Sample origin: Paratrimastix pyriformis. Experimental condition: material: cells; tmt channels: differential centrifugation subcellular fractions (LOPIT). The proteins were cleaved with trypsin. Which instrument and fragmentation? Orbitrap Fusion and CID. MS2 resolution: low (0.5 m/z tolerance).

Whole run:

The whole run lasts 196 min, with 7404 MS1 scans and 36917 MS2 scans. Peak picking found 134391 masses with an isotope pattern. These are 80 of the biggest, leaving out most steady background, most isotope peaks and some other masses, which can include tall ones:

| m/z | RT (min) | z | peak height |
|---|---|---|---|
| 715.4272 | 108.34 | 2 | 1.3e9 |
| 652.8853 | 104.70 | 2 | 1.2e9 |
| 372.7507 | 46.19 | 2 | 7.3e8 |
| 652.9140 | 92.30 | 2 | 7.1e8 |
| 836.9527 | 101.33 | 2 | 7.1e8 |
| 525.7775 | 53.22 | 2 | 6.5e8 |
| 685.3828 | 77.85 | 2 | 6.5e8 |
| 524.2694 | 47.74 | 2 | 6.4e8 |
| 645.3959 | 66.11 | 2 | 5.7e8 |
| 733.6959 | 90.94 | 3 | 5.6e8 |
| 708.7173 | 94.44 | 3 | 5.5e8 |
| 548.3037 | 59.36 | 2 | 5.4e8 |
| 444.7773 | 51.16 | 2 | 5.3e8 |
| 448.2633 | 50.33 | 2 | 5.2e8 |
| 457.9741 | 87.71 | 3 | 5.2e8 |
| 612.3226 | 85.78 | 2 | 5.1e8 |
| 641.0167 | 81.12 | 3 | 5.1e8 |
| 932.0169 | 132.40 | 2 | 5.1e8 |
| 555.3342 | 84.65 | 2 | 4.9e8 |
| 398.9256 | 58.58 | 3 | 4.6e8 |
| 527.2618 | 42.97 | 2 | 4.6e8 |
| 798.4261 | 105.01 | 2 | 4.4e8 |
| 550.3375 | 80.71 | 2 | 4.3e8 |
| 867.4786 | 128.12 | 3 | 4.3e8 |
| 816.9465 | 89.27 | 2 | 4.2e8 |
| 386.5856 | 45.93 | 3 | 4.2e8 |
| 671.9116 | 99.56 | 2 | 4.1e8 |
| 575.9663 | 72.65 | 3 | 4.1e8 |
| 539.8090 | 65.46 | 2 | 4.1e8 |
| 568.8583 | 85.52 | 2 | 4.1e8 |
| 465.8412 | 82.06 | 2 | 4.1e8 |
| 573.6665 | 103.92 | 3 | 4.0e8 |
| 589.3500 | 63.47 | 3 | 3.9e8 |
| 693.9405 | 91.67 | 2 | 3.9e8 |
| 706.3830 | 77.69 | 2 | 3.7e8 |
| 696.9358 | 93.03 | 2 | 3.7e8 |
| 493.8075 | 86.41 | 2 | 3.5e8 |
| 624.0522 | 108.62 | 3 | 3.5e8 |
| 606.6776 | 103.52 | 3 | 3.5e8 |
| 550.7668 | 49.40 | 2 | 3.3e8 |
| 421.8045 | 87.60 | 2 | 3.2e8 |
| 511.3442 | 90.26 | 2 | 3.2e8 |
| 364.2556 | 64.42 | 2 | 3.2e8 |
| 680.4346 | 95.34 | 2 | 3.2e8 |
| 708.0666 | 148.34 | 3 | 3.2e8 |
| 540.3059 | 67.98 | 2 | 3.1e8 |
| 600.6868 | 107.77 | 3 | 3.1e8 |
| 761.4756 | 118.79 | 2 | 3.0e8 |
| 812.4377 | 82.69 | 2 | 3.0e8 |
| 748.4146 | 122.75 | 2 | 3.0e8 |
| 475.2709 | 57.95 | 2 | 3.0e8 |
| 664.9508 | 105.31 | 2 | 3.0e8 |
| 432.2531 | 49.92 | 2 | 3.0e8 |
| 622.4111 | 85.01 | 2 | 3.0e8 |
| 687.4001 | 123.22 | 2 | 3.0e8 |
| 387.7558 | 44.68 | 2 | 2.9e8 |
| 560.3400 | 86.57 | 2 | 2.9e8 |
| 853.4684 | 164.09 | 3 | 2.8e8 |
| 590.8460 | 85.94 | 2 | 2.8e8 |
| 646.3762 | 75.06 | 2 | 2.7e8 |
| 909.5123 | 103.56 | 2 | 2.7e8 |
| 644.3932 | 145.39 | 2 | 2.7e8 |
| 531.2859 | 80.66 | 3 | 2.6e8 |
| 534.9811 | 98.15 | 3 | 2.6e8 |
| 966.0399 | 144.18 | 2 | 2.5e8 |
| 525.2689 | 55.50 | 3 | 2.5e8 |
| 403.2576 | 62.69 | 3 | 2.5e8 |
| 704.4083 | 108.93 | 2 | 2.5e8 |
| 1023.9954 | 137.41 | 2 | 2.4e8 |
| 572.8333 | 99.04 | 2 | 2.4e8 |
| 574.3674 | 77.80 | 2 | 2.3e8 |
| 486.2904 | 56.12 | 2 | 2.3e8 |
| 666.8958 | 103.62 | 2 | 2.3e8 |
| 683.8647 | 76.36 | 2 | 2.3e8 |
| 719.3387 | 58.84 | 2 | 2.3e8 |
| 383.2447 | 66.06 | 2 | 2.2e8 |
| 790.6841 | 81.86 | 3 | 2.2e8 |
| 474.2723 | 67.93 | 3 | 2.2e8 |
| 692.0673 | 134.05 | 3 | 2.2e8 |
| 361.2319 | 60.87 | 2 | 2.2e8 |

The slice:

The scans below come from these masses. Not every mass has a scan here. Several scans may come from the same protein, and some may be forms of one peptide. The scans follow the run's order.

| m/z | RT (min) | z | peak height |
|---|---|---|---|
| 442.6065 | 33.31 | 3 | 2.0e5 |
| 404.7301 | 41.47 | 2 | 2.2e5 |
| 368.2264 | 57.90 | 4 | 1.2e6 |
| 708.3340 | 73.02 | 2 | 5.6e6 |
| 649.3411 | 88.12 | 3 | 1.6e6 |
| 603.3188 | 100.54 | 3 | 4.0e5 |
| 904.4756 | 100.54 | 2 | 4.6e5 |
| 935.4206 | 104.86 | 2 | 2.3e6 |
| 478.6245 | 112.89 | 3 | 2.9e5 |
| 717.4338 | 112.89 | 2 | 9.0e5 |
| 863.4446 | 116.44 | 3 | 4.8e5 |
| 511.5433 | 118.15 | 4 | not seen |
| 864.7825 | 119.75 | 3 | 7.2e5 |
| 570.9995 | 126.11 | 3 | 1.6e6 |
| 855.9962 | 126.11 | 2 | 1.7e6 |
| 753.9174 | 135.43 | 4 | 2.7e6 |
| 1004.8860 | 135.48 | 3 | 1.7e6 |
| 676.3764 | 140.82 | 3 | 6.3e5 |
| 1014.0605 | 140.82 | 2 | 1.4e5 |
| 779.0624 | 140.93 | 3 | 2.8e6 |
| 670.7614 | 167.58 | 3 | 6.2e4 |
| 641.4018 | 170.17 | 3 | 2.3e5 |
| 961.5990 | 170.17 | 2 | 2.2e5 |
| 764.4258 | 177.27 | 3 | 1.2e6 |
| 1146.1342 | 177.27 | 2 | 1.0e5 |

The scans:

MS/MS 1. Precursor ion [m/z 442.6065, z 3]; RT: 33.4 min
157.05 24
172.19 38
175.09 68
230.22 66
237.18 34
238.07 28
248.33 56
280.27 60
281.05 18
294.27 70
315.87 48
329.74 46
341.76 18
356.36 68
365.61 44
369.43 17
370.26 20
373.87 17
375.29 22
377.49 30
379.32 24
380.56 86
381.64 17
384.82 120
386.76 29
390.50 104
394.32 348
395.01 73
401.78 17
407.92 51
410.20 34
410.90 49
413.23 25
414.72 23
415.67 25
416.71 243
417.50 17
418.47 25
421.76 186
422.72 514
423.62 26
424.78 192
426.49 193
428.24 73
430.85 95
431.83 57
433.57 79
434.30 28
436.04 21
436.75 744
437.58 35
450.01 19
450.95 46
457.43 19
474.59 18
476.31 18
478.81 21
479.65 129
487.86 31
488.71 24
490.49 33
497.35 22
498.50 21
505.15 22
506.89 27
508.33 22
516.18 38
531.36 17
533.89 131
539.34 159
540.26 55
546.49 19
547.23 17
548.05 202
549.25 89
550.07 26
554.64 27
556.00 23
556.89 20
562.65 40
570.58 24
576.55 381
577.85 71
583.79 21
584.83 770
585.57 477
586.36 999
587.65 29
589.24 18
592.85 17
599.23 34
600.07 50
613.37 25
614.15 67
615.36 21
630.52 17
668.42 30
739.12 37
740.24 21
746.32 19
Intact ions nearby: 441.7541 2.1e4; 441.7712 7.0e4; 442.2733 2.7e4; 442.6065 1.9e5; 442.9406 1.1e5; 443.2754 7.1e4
Candidate peptides:
- (tmt)-K(tmt)AELGHGR (0.85)
Source protein: Meiotic nuclear division protein 1 (PAPYR_4438, A0ABQ8ULH7)
Fragment matches:
175.09,y1
539.34,y5
668.42,y6
394.32,b3++
479.65,b5++
548.05,b6++
576.55,b7++
384.82,b7+++
436.75,precursor-H2O+++
540.26,y5 13C

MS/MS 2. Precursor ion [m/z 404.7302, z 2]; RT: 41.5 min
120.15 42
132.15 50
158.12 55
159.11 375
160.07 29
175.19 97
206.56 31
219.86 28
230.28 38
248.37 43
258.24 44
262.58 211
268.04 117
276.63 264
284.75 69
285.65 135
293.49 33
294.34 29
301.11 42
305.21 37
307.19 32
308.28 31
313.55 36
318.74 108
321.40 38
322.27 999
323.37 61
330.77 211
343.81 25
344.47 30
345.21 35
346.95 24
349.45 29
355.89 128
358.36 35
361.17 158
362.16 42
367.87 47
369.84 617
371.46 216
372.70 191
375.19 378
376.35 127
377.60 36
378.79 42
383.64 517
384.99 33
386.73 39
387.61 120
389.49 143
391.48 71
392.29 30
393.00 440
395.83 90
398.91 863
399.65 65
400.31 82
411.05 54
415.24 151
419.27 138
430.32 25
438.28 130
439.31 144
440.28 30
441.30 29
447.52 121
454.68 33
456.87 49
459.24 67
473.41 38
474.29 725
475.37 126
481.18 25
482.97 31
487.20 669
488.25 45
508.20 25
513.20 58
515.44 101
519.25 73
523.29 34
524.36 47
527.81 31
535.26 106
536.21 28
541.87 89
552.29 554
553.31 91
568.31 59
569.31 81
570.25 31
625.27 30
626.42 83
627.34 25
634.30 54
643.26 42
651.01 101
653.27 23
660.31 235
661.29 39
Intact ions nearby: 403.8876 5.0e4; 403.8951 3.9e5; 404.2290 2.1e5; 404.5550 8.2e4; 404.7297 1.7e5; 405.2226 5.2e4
Candidate peptides: no peptide assigned

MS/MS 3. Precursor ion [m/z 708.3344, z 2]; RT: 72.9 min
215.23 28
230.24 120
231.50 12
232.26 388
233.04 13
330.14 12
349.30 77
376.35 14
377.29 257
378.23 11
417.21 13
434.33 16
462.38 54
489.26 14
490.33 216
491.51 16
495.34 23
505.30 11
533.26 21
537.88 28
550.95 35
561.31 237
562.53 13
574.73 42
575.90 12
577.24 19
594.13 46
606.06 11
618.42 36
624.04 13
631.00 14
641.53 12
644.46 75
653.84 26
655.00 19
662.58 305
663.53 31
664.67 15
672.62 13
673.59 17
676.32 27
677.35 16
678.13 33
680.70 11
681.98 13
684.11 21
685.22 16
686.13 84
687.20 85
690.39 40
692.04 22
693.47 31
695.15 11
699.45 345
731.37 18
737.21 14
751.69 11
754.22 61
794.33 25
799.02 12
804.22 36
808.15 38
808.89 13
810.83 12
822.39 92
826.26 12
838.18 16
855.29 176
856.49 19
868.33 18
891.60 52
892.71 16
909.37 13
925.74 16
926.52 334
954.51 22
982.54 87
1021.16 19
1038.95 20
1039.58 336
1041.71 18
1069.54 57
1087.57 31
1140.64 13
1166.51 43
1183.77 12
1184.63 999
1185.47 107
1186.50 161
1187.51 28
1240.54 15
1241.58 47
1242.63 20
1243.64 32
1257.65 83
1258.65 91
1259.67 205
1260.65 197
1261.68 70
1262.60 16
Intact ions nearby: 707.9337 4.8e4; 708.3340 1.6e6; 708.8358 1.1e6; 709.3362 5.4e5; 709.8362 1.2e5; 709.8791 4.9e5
Candidate peptides:
- (tmt)-FLATC(cam)C(cam)SDGR (0.99)
Source protein: Protein transport protein SEC13 (PAPYR_3823, A0ABQ8ULM1)
Fragment matches:
232.26,y2
754.22,y6
855.29,y7
926.52,y8
1039.58,y9
377.29,b1
490.33,b2
561.31,b3
662.58,b4
822.39,b5
982.54,b6
1069.54,b7
1184.63,b8
1241.58,b9
215.23,y2-NH3
644.46,b4-H2O
1166.51,b8-H2O
349.30,a1
462.38,a2
954.51,a6
699.45,precursor-H2O++
378.23,b1 13C
491.51,b2 13C
663.53,b4 13C
1185.47,b8 13C
1242.63,b9 13C

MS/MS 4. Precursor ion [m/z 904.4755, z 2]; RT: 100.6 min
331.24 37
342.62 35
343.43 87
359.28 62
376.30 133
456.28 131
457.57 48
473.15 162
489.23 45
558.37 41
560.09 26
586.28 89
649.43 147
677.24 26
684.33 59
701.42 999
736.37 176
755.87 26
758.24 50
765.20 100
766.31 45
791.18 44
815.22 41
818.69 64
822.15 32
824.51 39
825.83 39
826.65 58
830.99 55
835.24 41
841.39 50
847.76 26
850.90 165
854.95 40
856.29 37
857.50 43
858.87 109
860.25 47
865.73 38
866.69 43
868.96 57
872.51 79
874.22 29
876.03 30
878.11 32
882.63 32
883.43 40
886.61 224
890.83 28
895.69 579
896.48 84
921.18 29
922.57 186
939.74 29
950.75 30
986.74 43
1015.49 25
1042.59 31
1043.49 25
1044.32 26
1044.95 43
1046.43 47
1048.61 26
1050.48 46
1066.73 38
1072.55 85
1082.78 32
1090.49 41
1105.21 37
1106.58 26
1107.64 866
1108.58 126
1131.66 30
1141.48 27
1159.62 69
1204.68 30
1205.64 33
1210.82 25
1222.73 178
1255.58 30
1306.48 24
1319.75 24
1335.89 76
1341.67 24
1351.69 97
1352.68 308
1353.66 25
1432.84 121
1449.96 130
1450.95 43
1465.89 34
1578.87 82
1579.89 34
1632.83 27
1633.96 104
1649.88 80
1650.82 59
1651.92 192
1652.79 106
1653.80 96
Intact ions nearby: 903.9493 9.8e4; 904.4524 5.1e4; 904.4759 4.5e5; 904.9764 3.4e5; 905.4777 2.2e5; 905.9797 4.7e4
Candidate peptides:
- (tmt)-ENLDGQWSC(cam)LK(tmt) (0.99)
Source protein: Protein transport protein SEC13 (PAPYR_3823, A0ABQ8ULM1)
Fragment matches:
376.30,y1
649.43,y3
736.37,y4
922.57,y5
1050.48,y6
1107.64,y7
1222.73,y8
1449.96,y10
473.15,b2
586.28,b3
701.42,b4
886.61,b6
1072.55,b7
1159.62,b8
1319.75,b9
1204.68,y8-H2O
1205.64,y8-NH3
456.28,b2-NH3
684.33,b4-NH3
331.24,a1
558.37,a3
1131.66,a8
1432.84,b10 or y10-NH3
895.69,precursor-H2O++
1108.58,y7 13C
1450.95,y10 13C

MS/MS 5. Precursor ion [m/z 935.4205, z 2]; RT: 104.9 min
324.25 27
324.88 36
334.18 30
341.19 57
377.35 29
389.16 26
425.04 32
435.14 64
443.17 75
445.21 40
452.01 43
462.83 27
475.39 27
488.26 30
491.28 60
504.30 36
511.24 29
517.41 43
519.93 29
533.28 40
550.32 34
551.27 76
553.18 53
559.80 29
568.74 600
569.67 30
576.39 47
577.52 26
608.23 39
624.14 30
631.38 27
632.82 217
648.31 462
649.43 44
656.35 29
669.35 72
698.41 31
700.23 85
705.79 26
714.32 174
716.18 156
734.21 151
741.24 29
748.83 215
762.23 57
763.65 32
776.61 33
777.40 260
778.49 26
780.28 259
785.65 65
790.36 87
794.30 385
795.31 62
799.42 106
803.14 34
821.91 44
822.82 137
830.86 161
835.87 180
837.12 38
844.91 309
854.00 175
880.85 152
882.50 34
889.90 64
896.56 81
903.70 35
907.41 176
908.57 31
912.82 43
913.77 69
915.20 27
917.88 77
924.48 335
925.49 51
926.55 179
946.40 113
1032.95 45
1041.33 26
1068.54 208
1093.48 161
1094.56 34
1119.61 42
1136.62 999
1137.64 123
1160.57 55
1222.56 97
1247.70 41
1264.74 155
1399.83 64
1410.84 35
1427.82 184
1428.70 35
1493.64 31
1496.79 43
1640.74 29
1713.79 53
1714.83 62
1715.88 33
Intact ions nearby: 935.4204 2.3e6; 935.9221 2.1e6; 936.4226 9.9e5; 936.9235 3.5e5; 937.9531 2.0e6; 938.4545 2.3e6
Candidate peptides:
- (tmt)-FRDEFPDQYC(cam)TY (0.99)
Source protein: Ran-binding protein 6 (PAPYR_8082, A0ABQ8UEQ8)
Fragment matches:
443.17,y3
734.21,y5
946.40,y7
1093.48,y8
1222.56,y9
1493.64,y11
377.35,b1
533.28,b2
648.31,b3
777.40,b4
924.48,b5
1136.62,b7
568.74,b7++
1264.74,b8
632.82,b8++
1427.82,b9
714.32,b9++
794.30,b10++
844.91,b11++
716.18,y5-H2O
631.38,b3-NH3
907.41,b5-NH3
1119.61,b7-NH3
1247.70,b8-NH3
896.56,a5
926.55,precursor-H2O++
649.43,b3 13C
778.49,b4 13C
908.57,b5-NH3 13C
925.49,b5 13C
1094.56,y8 13C
1137.64,b7 13C
1428.70,b9 13C

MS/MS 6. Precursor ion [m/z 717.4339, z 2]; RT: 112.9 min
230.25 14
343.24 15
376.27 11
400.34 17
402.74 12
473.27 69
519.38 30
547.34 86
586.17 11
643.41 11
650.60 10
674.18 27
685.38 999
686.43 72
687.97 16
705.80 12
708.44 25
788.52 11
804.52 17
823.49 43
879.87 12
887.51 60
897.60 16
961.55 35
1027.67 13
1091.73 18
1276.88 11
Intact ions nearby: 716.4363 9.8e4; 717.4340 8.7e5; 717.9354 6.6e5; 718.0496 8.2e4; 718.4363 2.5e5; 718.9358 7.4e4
Candidate peptides:
- (tmt)-LGFPM(ox)GLPK(tmt) (0.99)
Source protein: YeeE/YedE family protein (PAPYR_10562, A0ABQ8U5M0)
Fragment matches:
376.27,y1
473.27,y2
887.51,y6
343.24,b1
547.34,b3
961.55,b7
519.38,a3
708.44,precursor-H2O++

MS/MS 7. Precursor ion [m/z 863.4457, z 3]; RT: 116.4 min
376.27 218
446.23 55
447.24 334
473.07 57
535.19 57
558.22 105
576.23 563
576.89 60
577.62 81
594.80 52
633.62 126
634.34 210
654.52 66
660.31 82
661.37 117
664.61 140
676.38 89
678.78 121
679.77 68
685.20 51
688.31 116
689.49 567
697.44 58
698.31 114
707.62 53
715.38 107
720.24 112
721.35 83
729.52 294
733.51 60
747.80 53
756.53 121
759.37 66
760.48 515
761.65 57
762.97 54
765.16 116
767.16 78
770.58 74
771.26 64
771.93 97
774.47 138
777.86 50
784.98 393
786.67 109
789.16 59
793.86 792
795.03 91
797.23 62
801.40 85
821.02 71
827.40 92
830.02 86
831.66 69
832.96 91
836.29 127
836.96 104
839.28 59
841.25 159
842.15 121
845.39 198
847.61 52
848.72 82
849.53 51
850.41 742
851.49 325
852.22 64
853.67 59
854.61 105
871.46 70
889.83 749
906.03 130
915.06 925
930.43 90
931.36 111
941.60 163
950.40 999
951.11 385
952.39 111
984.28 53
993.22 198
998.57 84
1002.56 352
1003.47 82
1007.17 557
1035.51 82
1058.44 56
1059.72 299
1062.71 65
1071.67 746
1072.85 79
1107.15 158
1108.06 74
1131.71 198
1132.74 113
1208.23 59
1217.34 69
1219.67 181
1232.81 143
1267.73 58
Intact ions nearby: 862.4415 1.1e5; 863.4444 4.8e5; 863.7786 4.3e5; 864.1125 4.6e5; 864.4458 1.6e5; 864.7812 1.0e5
Candidate peptides:
- (tmt)-LESELEEC(cam)HTEIEALEAK(tmt) (0.99)
Source protein: Meiotic nuclear division protein 1 (PAPYR_4438, A0ABQ8ULH7)
Fragment matches:
376.27,y1
447.24,y2
576.23,y3
689.49,y4
760.48,y5
889.83,y6
1002.56,y7
1131.71,y8
1232.81,y9
830.02,y12++
951.11,y14++
688.31,b4
801.40,b5
930.43,b6
1219.67,b8
678.78,b9++
729.52,b10++
793.86,b11++
850.41,b12++
915.06,b13++
950.40,b14++
1007.17,b15++
1071.67,b16++
1107.15,b17++
871.46,y6-H2O
784.98,b11-H2O++
906.03,b13-H2O++
941.60,b14-H2O++
761.65,y5 13C
1003.47,y7 13C
1132.74,y8 13C

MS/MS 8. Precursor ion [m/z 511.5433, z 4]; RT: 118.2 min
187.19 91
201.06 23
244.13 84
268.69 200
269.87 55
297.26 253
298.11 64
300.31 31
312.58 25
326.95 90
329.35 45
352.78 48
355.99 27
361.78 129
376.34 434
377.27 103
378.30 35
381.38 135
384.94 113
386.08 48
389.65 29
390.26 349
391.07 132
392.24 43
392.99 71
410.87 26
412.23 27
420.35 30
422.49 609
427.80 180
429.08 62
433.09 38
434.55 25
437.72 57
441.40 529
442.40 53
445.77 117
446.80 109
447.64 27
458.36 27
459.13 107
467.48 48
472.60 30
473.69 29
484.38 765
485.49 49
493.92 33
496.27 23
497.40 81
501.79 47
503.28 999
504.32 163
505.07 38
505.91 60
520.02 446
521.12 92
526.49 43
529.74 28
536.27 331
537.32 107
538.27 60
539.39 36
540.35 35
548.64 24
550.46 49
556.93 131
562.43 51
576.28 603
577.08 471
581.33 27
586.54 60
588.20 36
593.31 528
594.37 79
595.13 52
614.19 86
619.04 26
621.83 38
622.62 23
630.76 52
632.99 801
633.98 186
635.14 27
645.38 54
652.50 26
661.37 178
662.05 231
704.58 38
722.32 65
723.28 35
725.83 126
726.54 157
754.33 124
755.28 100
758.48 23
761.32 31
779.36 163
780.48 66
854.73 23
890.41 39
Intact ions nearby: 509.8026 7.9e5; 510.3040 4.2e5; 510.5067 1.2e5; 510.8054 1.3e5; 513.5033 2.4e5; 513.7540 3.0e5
Candidate peptides:
- (tmt)-HTALMAIALIGEGC(cam)K(tmt) (0.99)
Source protein: Ran-binding protein 6 (PAPYR_8082, A0ABQ8UEQ8)
Fragment matches:
376.34,y1
536.27,y2
268.69,y2++
593.31,y3
297.26,y3++
722.32,y4
361.78,y4++
779.36,y5
390.26,y5++
503.28,y7++
326.95,b4++
427.80,b6++
484.38,b7++
520.02,b8++
576.28,b9++
632.99,b10++
661.37,b11++
725.83,b12++
754.33,b13++
377.27,y1 13C
537.32,y2 13C
594.37,y3 13C
723.28,y4 13C
780.48,y5 13C

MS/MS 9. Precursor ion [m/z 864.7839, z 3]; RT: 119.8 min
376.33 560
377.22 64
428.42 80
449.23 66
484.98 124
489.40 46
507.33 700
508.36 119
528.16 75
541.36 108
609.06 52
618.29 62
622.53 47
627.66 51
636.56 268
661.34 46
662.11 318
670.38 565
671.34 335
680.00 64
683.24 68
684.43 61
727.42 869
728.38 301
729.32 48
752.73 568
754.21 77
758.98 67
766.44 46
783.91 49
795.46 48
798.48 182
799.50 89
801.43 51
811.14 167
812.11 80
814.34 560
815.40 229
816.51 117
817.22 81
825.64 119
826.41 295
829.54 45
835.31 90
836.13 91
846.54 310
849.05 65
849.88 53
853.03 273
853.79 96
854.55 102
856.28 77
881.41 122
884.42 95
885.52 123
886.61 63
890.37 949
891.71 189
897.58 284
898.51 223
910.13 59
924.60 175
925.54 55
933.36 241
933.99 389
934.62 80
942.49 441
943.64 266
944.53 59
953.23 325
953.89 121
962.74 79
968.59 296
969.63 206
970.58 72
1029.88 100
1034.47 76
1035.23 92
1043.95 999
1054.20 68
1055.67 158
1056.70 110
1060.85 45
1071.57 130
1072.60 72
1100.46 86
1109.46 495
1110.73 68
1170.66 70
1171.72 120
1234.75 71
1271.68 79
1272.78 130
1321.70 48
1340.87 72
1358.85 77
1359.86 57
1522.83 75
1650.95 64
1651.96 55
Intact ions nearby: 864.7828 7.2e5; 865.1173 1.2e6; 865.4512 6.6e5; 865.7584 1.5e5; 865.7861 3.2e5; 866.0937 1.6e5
Candidate peptides:
- (tmt)-VVIEQVASDTSYEGASGYMK(tmt) (0.99)
Source protein: TatD-related DNase (PAPYR_7304, A0ABQ8UGM0)
Fragment matches:
376.33,y1
507.33,y2
670.38,y3
727.42,y4
814.34,y5
885.52,y6
942.49,y7
1071.57,y8
1234.75,y9
1321.70,y10
661.34,y10++
428.42,b2
541.36,b3
798.48,b5
897.58,b6
968.59,b7
484.98,b7++
1055.67,b8
1170.66,b9
1271.68,b10
636.56,b10++
1358.85,b11
680.00,b11++
1650.95,b13
826.41,b13++
854.55,b14++
890.37,b15++
933.36,b16++
1043.95,b18++
1109.46,b19++
489.40,y2-H2O
752.73,b12-H2O++
1034.47,b18-H2O++
953.23,b17-H2O++ or y16-H2O++
377.22,y1 13C
508.36,y2 13C
728.38,y4 13C
799.50,b5 13C
815.40,y5 13C
886.61,y6 13C
943.64,y7 13C
969.63,b7 13C
1056.70,b8 13C
1072.60,y8 13C
1359.86,b11 13C
1651.96,b13 13C

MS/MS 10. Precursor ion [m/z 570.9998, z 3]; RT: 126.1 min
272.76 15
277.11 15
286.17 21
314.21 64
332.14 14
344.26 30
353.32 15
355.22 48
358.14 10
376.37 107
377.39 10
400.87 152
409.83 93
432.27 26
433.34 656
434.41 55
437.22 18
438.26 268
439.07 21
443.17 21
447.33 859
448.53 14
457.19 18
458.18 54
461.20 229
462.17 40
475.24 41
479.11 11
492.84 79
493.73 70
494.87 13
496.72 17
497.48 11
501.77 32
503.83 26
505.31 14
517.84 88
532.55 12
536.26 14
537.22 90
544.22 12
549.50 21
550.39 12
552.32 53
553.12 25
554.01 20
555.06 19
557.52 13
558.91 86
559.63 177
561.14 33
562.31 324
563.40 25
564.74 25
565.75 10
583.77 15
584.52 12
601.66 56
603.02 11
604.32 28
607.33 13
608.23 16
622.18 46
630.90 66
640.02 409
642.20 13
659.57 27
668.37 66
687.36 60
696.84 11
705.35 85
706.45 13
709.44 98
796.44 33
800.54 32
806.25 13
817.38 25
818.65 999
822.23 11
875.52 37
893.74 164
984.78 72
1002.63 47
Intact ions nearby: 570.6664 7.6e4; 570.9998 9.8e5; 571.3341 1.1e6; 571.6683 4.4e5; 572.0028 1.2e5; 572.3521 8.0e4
Candidate peptides:
- (tmt)-QVFTLPSFEGK(tmt) (0.99)
Source protein: Ran-binding protein 6 (PAPYR_8082, A0ABQ8UEQ8)
Fragment matches:
376.37,y1
433.34,y2
562.31,y3
709.44,y4
796.44,y5
893.74,y6
447.33,y6++
503.83,y7++
604.32,b3
705.35,b4
818.65,b5
409.83,b5++
1002.63,b7
640.02,b9++
438.26,y6-H2O++
800.54,b5-H2O
400.87,b5-H2O++
377.39,y1 13C
434.41,y2 13C
563.40,y3 13C
706.45,b4 13C

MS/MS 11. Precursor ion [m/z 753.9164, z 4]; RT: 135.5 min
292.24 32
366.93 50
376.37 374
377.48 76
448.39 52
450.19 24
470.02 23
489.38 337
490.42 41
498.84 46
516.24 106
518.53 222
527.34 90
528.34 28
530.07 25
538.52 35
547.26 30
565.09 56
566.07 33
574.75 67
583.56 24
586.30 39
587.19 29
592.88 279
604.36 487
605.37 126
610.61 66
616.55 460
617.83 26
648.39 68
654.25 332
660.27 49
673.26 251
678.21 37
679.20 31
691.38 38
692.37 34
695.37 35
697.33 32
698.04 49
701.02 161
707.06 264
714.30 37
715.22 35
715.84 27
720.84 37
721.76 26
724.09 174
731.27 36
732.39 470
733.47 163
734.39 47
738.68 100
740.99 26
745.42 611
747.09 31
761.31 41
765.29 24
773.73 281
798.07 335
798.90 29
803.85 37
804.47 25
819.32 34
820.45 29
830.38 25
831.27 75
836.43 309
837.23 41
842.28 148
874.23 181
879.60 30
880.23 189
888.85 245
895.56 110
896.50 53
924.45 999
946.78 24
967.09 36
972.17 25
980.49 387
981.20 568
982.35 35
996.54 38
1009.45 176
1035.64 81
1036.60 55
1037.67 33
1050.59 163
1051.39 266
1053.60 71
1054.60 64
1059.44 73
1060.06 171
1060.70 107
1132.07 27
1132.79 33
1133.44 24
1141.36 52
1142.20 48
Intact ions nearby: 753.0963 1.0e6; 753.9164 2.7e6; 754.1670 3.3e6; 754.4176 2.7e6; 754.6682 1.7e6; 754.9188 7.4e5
Candidate peptides:
- (tmt)-LAAAVVALHQDQVDDALGTYQDLK(tmt) (0.99)
Source protein: Coatomer subunit epsilon (CopE) (PAPYR_8051, A0ABQ8UBJ7)
Fragment matches:
376.37,y1
489.38,y2
604.36,y3
732.39,y4
895.56,y5
996.54,y6
1053.60,y7
527.34,y7++
724.09,b12++
773.73,b13++
888.85,b15++
924.45,b16++
980.49,b17++
1009.45,b18++
1060.06,b19++
1035.64,y7-H2O
1050.59,b19-H2O++
377.48,y1 13C
490.42,y2 13C
605.37,y3 13C
733.47,y4 13C
896.50,y5 13C

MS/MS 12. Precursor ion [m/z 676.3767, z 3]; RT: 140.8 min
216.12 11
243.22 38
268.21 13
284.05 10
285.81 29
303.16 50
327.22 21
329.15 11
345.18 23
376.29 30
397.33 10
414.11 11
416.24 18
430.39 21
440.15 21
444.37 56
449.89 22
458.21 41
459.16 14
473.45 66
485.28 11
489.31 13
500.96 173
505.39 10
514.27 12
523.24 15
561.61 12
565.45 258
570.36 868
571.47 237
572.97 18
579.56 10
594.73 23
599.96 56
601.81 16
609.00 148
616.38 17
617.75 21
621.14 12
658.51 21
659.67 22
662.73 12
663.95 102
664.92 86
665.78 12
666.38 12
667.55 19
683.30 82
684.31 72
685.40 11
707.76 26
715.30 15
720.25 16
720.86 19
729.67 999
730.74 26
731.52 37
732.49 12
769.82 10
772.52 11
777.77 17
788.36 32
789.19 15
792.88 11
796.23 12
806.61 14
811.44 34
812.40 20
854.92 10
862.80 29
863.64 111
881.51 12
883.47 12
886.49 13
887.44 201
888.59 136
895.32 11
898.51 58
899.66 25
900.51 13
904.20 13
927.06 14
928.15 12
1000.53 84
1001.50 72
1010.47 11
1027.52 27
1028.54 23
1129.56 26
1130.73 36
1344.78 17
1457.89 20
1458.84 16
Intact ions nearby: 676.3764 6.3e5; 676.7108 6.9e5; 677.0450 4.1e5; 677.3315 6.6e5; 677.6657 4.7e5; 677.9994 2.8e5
Candidate peptides:
- (tmt)-SIWDGVIESQLPGIQR (0.99)
Source protein: Uncharacterized protein (PAPYR_5849, A0ABQ8UGS2)
Fragment matches:
303.16,y2
570.36,y5
285.81,y5++
683.30,y6
811.44,y7
898.51,y8
449.89,y8++
1027.52,y9
430.39,b2
731.52,b4
788.36,b5
887.44,b6
1000.53,b7
500.96,b7++
1129.56,b8
565.45,b8++
609.00,b9++
729.67,b11++
599.96,b9-H2O++
663.95,b10-H2O++
571.47,y5 13C
732.49,b4 13C
789.19,b5 13C
812.40,y7 13C
888.59,b6 13C
899.66,y8 13C

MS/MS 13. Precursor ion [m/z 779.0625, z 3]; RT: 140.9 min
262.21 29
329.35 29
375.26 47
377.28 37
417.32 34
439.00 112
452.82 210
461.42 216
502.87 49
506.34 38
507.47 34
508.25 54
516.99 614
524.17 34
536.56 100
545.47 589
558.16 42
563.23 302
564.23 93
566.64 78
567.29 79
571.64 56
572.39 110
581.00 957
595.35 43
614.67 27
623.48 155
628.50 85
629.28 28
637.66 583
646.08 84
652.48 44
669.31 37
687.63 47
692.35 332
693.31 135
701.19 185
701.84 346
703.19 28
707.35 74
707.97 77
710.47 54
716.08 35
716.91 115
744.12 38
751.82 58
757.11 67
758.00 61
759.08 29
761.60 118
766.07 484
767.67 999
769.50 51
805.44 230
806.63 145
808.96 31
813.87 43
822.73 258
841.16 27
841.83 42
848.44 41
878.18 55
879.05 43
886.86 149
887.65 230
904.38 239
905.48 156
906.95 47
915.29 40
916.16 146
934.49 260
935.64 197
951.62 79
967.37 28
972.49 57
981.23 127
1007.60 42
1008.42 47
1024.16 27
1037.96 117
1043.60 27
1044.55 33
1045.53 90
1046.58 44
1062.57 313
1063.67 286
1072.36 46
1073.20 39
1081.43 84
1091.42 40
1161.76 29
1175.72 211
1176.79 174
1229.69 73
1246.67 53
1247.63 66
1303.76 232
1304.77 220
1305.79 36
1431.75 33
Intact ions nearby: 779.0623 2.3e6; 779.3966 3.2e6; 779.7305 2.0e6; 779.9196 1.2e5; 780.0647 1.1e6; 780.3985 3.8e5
Candidate peptides:
- (tmt)-FFAGDHQGALQEIEGMLSR (0.99)
Source protein: Coatomer subunit epsilon (CopE) (PAPYR_8051, A0ABQ8UBJ7)
Fragment matches:
262.21,y2
375.26,y3
563.23,y5
692.35,y6
805.44,y7
934.49,y8
1062.57,y9
1175.72,y10
1246.67,y11
1303.76,y12
1431.75,y13
377.28,b1
595.35,b3
767.67,b5
904.38,b6
452.82,b6++
516.99,b7++
545.47,b8++
581.00,b9++
637.66,b10++
701.84,b11++
766.07,b12++
822.73,b13++
886.86,b14++
981.23,b16++
1037.96,b17++
1081.43,b18++
1045.53,y9-NH3
628.50,b10-H2O++
567.29,a3
564.23,y5 13C
693.31,y6 13C
806.63,y7 13C
905.48,b6 13C
935.64,y8 13C
1046.58,y9-NH3 13C
1176.79,y10 13C
1304.77,y12 13C

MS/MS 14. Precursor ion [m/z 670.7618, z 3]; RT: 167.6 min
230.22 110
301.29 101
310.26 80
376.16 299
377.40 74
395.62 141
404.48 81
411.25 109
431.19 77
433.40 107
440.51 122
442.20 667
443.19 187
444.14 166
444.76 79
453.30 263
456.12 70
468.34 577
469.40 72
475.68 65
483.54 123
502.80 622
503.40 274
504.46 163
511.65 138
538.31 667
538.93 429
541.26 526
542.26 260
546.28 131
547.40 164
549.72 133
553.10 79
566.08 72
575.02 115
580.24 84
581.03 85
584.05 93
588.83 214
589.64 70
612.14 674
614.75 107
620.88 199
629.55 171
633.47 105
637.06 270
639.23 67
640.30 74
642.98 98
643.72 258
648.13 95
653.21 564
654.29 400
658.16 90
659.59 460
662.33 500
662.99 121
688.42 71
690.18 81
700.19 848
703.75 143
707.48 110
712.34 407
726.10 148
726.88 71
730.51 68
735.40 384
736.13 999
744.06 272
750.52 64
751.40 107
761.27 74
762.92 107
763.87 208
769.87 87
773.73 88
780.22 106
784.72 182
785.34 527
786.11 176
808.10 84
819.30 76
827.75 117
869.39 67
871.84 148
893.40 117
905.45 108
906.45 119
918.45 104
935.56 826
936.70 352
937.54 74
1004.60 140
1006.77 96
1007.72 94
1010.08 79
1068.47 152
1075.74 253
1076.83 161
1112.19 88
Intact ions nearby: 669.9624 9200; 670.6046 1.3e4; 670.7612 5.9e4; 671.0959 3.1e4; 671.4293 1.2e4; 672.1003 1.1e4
Candidate peptides:
- (tmt)-APLPPSLVAPLLAVPGLR (0.99)
Source protein: DNA polymerase II subunit 2 (PAPYR_1440, A0ABQ8UXY4)
Fragment matches:
442.20,y4
541.26,y5
612.14,y6
935.56,y9
468.34,y9++
653.21,y13++
750.52,y15++
301.29,b1
905.45,b7
1004.60,b8
1075.74,b9
538.31,b9++
700.19,b12++
735.40,b13++
785.34,b14++
918.45,b17++ or y9-NH3
443.19,y4 13C
936.70,y9 13C
1076.83,b9 13C

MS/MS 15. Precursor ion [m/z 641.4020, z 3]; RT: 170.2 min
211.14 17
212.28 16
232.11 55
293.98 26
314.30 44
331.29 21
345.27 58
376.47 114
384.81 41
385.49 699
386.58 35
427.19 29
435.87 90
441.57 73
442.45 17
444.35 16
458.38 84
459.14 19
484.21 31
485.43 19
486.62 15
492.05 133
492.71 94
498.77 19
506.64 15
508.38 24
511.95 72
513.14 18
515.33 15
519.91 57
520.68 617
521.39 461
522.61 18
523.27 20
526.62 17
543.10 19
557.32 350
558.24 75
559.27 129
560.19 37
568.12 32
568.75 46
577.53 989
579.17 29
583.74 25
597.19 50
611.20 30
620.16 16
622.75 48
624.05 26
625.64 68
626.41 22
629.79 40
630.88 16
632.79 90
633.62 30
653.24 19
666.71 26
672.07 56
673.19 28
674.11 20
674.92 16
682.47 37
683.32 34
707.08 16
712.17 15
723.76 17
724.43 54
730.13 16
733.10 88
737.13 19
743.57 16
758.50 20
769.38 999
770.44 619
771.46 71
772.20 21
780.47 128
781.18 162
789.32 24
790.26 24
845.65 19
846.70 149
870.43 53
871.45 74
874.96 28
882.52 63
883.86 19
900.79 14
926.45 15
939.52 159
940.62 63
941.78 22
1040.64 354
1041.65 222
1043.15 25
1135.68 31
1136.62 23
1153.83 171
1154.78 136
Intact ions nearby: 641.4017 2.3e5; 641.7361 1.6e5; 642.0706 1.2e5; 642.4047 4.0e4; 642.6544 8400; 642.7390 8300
Candidate peptides:
- (tmt)-TIIPTDLGLPLTILGR (0.99)
Source protein: DDH domain-containing protein (PAPYR_6582, A0ABQ8UH98)
Fragment matches:
232.11,y2
345.27,y3
458.38,y4
559.27,y5
769.38,y7
385.49,y7++
882.52,y8
939.52,y9
331.29,b1
557.32,b3
870.43,b6
435.87,b6++
1040.64,b8
520.68,b8++
1153.83,b9
577.53,b9++
682.47,b11++
733.10,b12++
1135.68,b9-H2O
780.47,b13-H2O++
558.24,b3 13C
560.19,y5 13C
770.44,y7 13C
940.62,y9 13C
1041.65,b8 13C
1136.62,b9-H2O 13C
1154.78,b9 13C

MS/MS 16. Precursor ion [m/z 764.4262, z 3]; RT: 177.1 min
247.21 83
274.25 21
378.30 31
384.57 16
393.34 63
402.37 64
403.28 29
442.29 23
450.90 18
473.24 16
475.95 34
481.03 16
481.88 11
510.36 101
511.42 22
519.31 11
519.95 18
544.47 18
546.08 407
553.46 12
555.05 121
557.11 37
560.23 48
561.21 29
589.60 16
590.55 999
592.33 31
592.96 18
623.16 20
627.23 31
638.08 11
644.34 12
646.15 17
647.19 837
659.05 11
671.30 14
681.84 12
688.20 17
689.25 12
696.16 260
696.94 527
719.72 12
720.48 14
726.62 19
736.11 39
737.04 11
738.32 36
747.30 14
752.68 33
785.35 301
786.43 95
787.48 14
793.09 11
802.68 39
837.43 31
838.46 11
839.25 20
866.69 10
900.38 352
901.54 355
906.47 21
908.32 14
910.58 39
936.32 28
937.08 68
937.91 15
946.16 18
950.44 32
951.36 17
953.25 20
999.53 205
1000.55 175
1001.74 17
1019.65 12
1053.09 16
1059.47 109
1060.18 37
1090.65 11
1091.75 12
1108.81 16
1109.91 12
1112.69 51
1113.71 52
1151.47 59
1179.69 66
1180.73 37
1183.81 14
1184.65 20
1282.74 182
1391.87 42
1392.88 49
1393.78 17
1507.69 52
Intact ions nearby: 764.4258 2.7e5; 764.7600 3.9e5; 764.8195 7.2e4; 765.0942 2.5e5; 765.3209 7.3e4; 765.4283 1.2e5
Candidate peptides:
- (tmt)-VFFDVLSAALVDPQSAQVR (0.99)
Source protein: Ran-binding protein 6 (PAPYR_8082, A0ABQ8UEQ8)
Fragment matches:
274.25,y2
402.37,y3
560.23,y5
785.35,y7
393.34,y7++
900.38,y8
999.53,y9
1112.69,y10
557.11,y10++
592.33,y11++
738.32,b4
837.43,b5
950.44,b6
555.05,b8++
1179.69,b9
590.55,b9++
647.19,b10++
1391.87,b11
696.16,b11++
802.68,b13++
1059.47,b18++
510.36,b7-H2O++
786.43,y7 13C
838.46,b5 13C
951.36,b6 13C
1180.73,b9 13C

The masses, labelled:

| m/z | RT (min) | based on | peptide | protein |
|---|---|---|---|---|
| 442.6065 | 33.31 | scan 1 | (tmt)-K(tmt)AELGHGR | Meiotic nuclear division protein 1 (A0ABQ8ULH7) |
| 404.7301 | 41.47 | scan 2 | unknown | - |
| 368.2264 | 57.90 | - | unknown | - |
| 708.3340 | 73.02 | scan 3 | (tmt)-FLATC(cam)C(cam)SDGR | Protein transport protein SEC13 (A0ABQ8ULM1) |
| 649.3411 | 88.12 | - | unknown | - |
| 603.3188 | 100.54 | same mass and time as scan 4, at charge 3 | (tmt)-ENLDGQWSC(cam)LK(tmt) | Protein transport protein SEC13 (A0ABQ8ULM1) |
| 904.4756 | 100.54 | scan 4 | (tmt)-ENLDGQWSC(cam)LK(tmt) | Protein transport protein SEC13 (A0ABQ8ULM1) |
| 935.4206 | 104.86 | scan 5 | (tmt)-FRDEFPDQYC(cam)TY | Ran-binding protein 6 (A0ABQ8UEQ8) |
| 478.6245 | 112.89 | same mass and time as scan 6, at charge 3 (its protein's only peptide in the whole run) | (tmt)-LGFPM(ox)GLPK(tmt) | YeeE/YedE family protein (A0ABQ8U5M0) (rests on one peptide) |
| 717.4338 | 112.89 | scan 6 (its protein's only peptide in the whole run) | (tmt)-LGFPM(ox)GLPK(tmt) | YeeE/YedE family protein (A0ABQ8U5M0) (rests on one peptide) |
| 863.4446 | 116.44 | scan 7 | (tmt)-LESELEEC(cam)HTEIEALEAK(tmt) | Meiotic nuclear division protein 1 (A0ABQ8ULH7) |
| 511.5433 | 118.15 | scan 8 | (tmt)-HTALMAIALIGEGC(cam)K(tmt) | Ran-binding protein 6 (A0ABQ8UEQ8) |
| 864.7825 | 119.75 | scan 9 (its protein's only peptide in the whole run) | (tmt)-VVIEQVASDTSYEGASGYMK(tmt) | TatD-related DNase (A0ABQ8UGM0) (rests on one peptide) |
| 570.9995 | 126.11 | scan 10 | (tmt)-QVFTLPSFEGK(tmt) | Ran-binding protein 6 (A0ABQ8UEQ8) |
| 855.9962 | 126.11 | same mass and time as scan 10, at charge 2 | (tmt)-QVFTLPSFEGK(tmt) | Ran-binding protein 6 (A0ABQ8UEQ8) |
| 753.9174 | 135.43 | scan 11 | (tmt)-LAAAVVALHQDQVDDALGTYQDLK(tmt) | Coatomer subunit epsilon (CopE) (A0ABQ8UBJ7) |
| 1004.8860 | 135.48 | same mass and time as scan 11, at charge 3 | (tmt)-LAAAVVALHQDQVDDALGTYQDLK(tmt) | Coatomer subunit epsilon (CopE) (A0ABQ8UBJ7) |
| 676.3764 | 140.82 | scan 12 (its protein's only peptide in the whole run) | (tmt)-SIWDGVIESQLPGIQR | Uncharacterized protein (A0ABQ8UGS2) (rests on one peptide) |
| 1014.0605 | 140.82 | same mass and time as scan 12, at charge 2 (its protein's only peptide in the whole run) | (tmt)-SIWDGVIESQLPGIQR | Uncharacterized protein (A0ABQ8UGS2) (rests on one peptide) |
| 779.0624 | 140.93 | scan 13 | (tmt)-FFAGDHQGALQEIEGMLSR | Coatomer subunit epsilon (CopE) (A0ABQ8UBJ7) |
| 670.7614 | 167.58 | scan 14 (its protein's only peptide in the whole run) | (tmt)-APLPPSLVAPLLAVPGLR | DNA polymerase II subunit 2 (A0ABQ8UXY4) (rests on one peptide) |
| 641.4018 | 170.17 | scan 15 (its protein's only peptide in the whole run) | (tmt)-TIIPTDLGLPLTILGR | DDH domain-containing protein (A0ABQ8UH98) (rests on one peptide) |
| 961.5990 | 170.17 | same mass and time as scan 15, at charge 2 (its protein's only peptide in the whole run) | (tmt)-TIIPTDLGLPLTILGR | DDH domain-containing protein (A0ABQ8UH98) (rests on one peptide) |
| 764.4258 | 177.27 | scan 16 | (tmt)-VFFDVLSAALVDPQSAQVR | Ran-binding protein 6 (A0ABQ8UEQ8) |
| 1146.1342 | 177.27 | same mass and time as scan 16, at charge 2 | (tmt)-VFFDVLSAALVDPQSAQVR | Ran-binding protein 6 (A0ABQ8UEQ8) |

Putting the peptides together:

- Scans 1 and 7: 2 peptides of Meiotic nuclear division protein 1 (PAPYR_4438, A0ABQ8ULH7). These scans cover residues 90-115 of its 396 residues.
- Scans 3 and 4: 2 peptides of Protein transport protein SEC13 (PAPYR_3823, A0ABQ8ULM1). These scans cover residues 90-99 and 351-361 of its 368 residues.
- Scans 5, 8, 10 and 16: 4 peptides of Ran-binding protein 6 (PAPYR_8082, A0ABQ8UEQ8). These scans cover residues 97-108, 237-255, 489-503 and 646-656 of its 1201 residues.
- Scans 11 and 13: 2 peptides of Coatomer subunit epsilon (CopE) (PAPYR_8051, A0ABQ8UBJ7). These scans cover residues 39-57 and 198-221 of its 323 residues.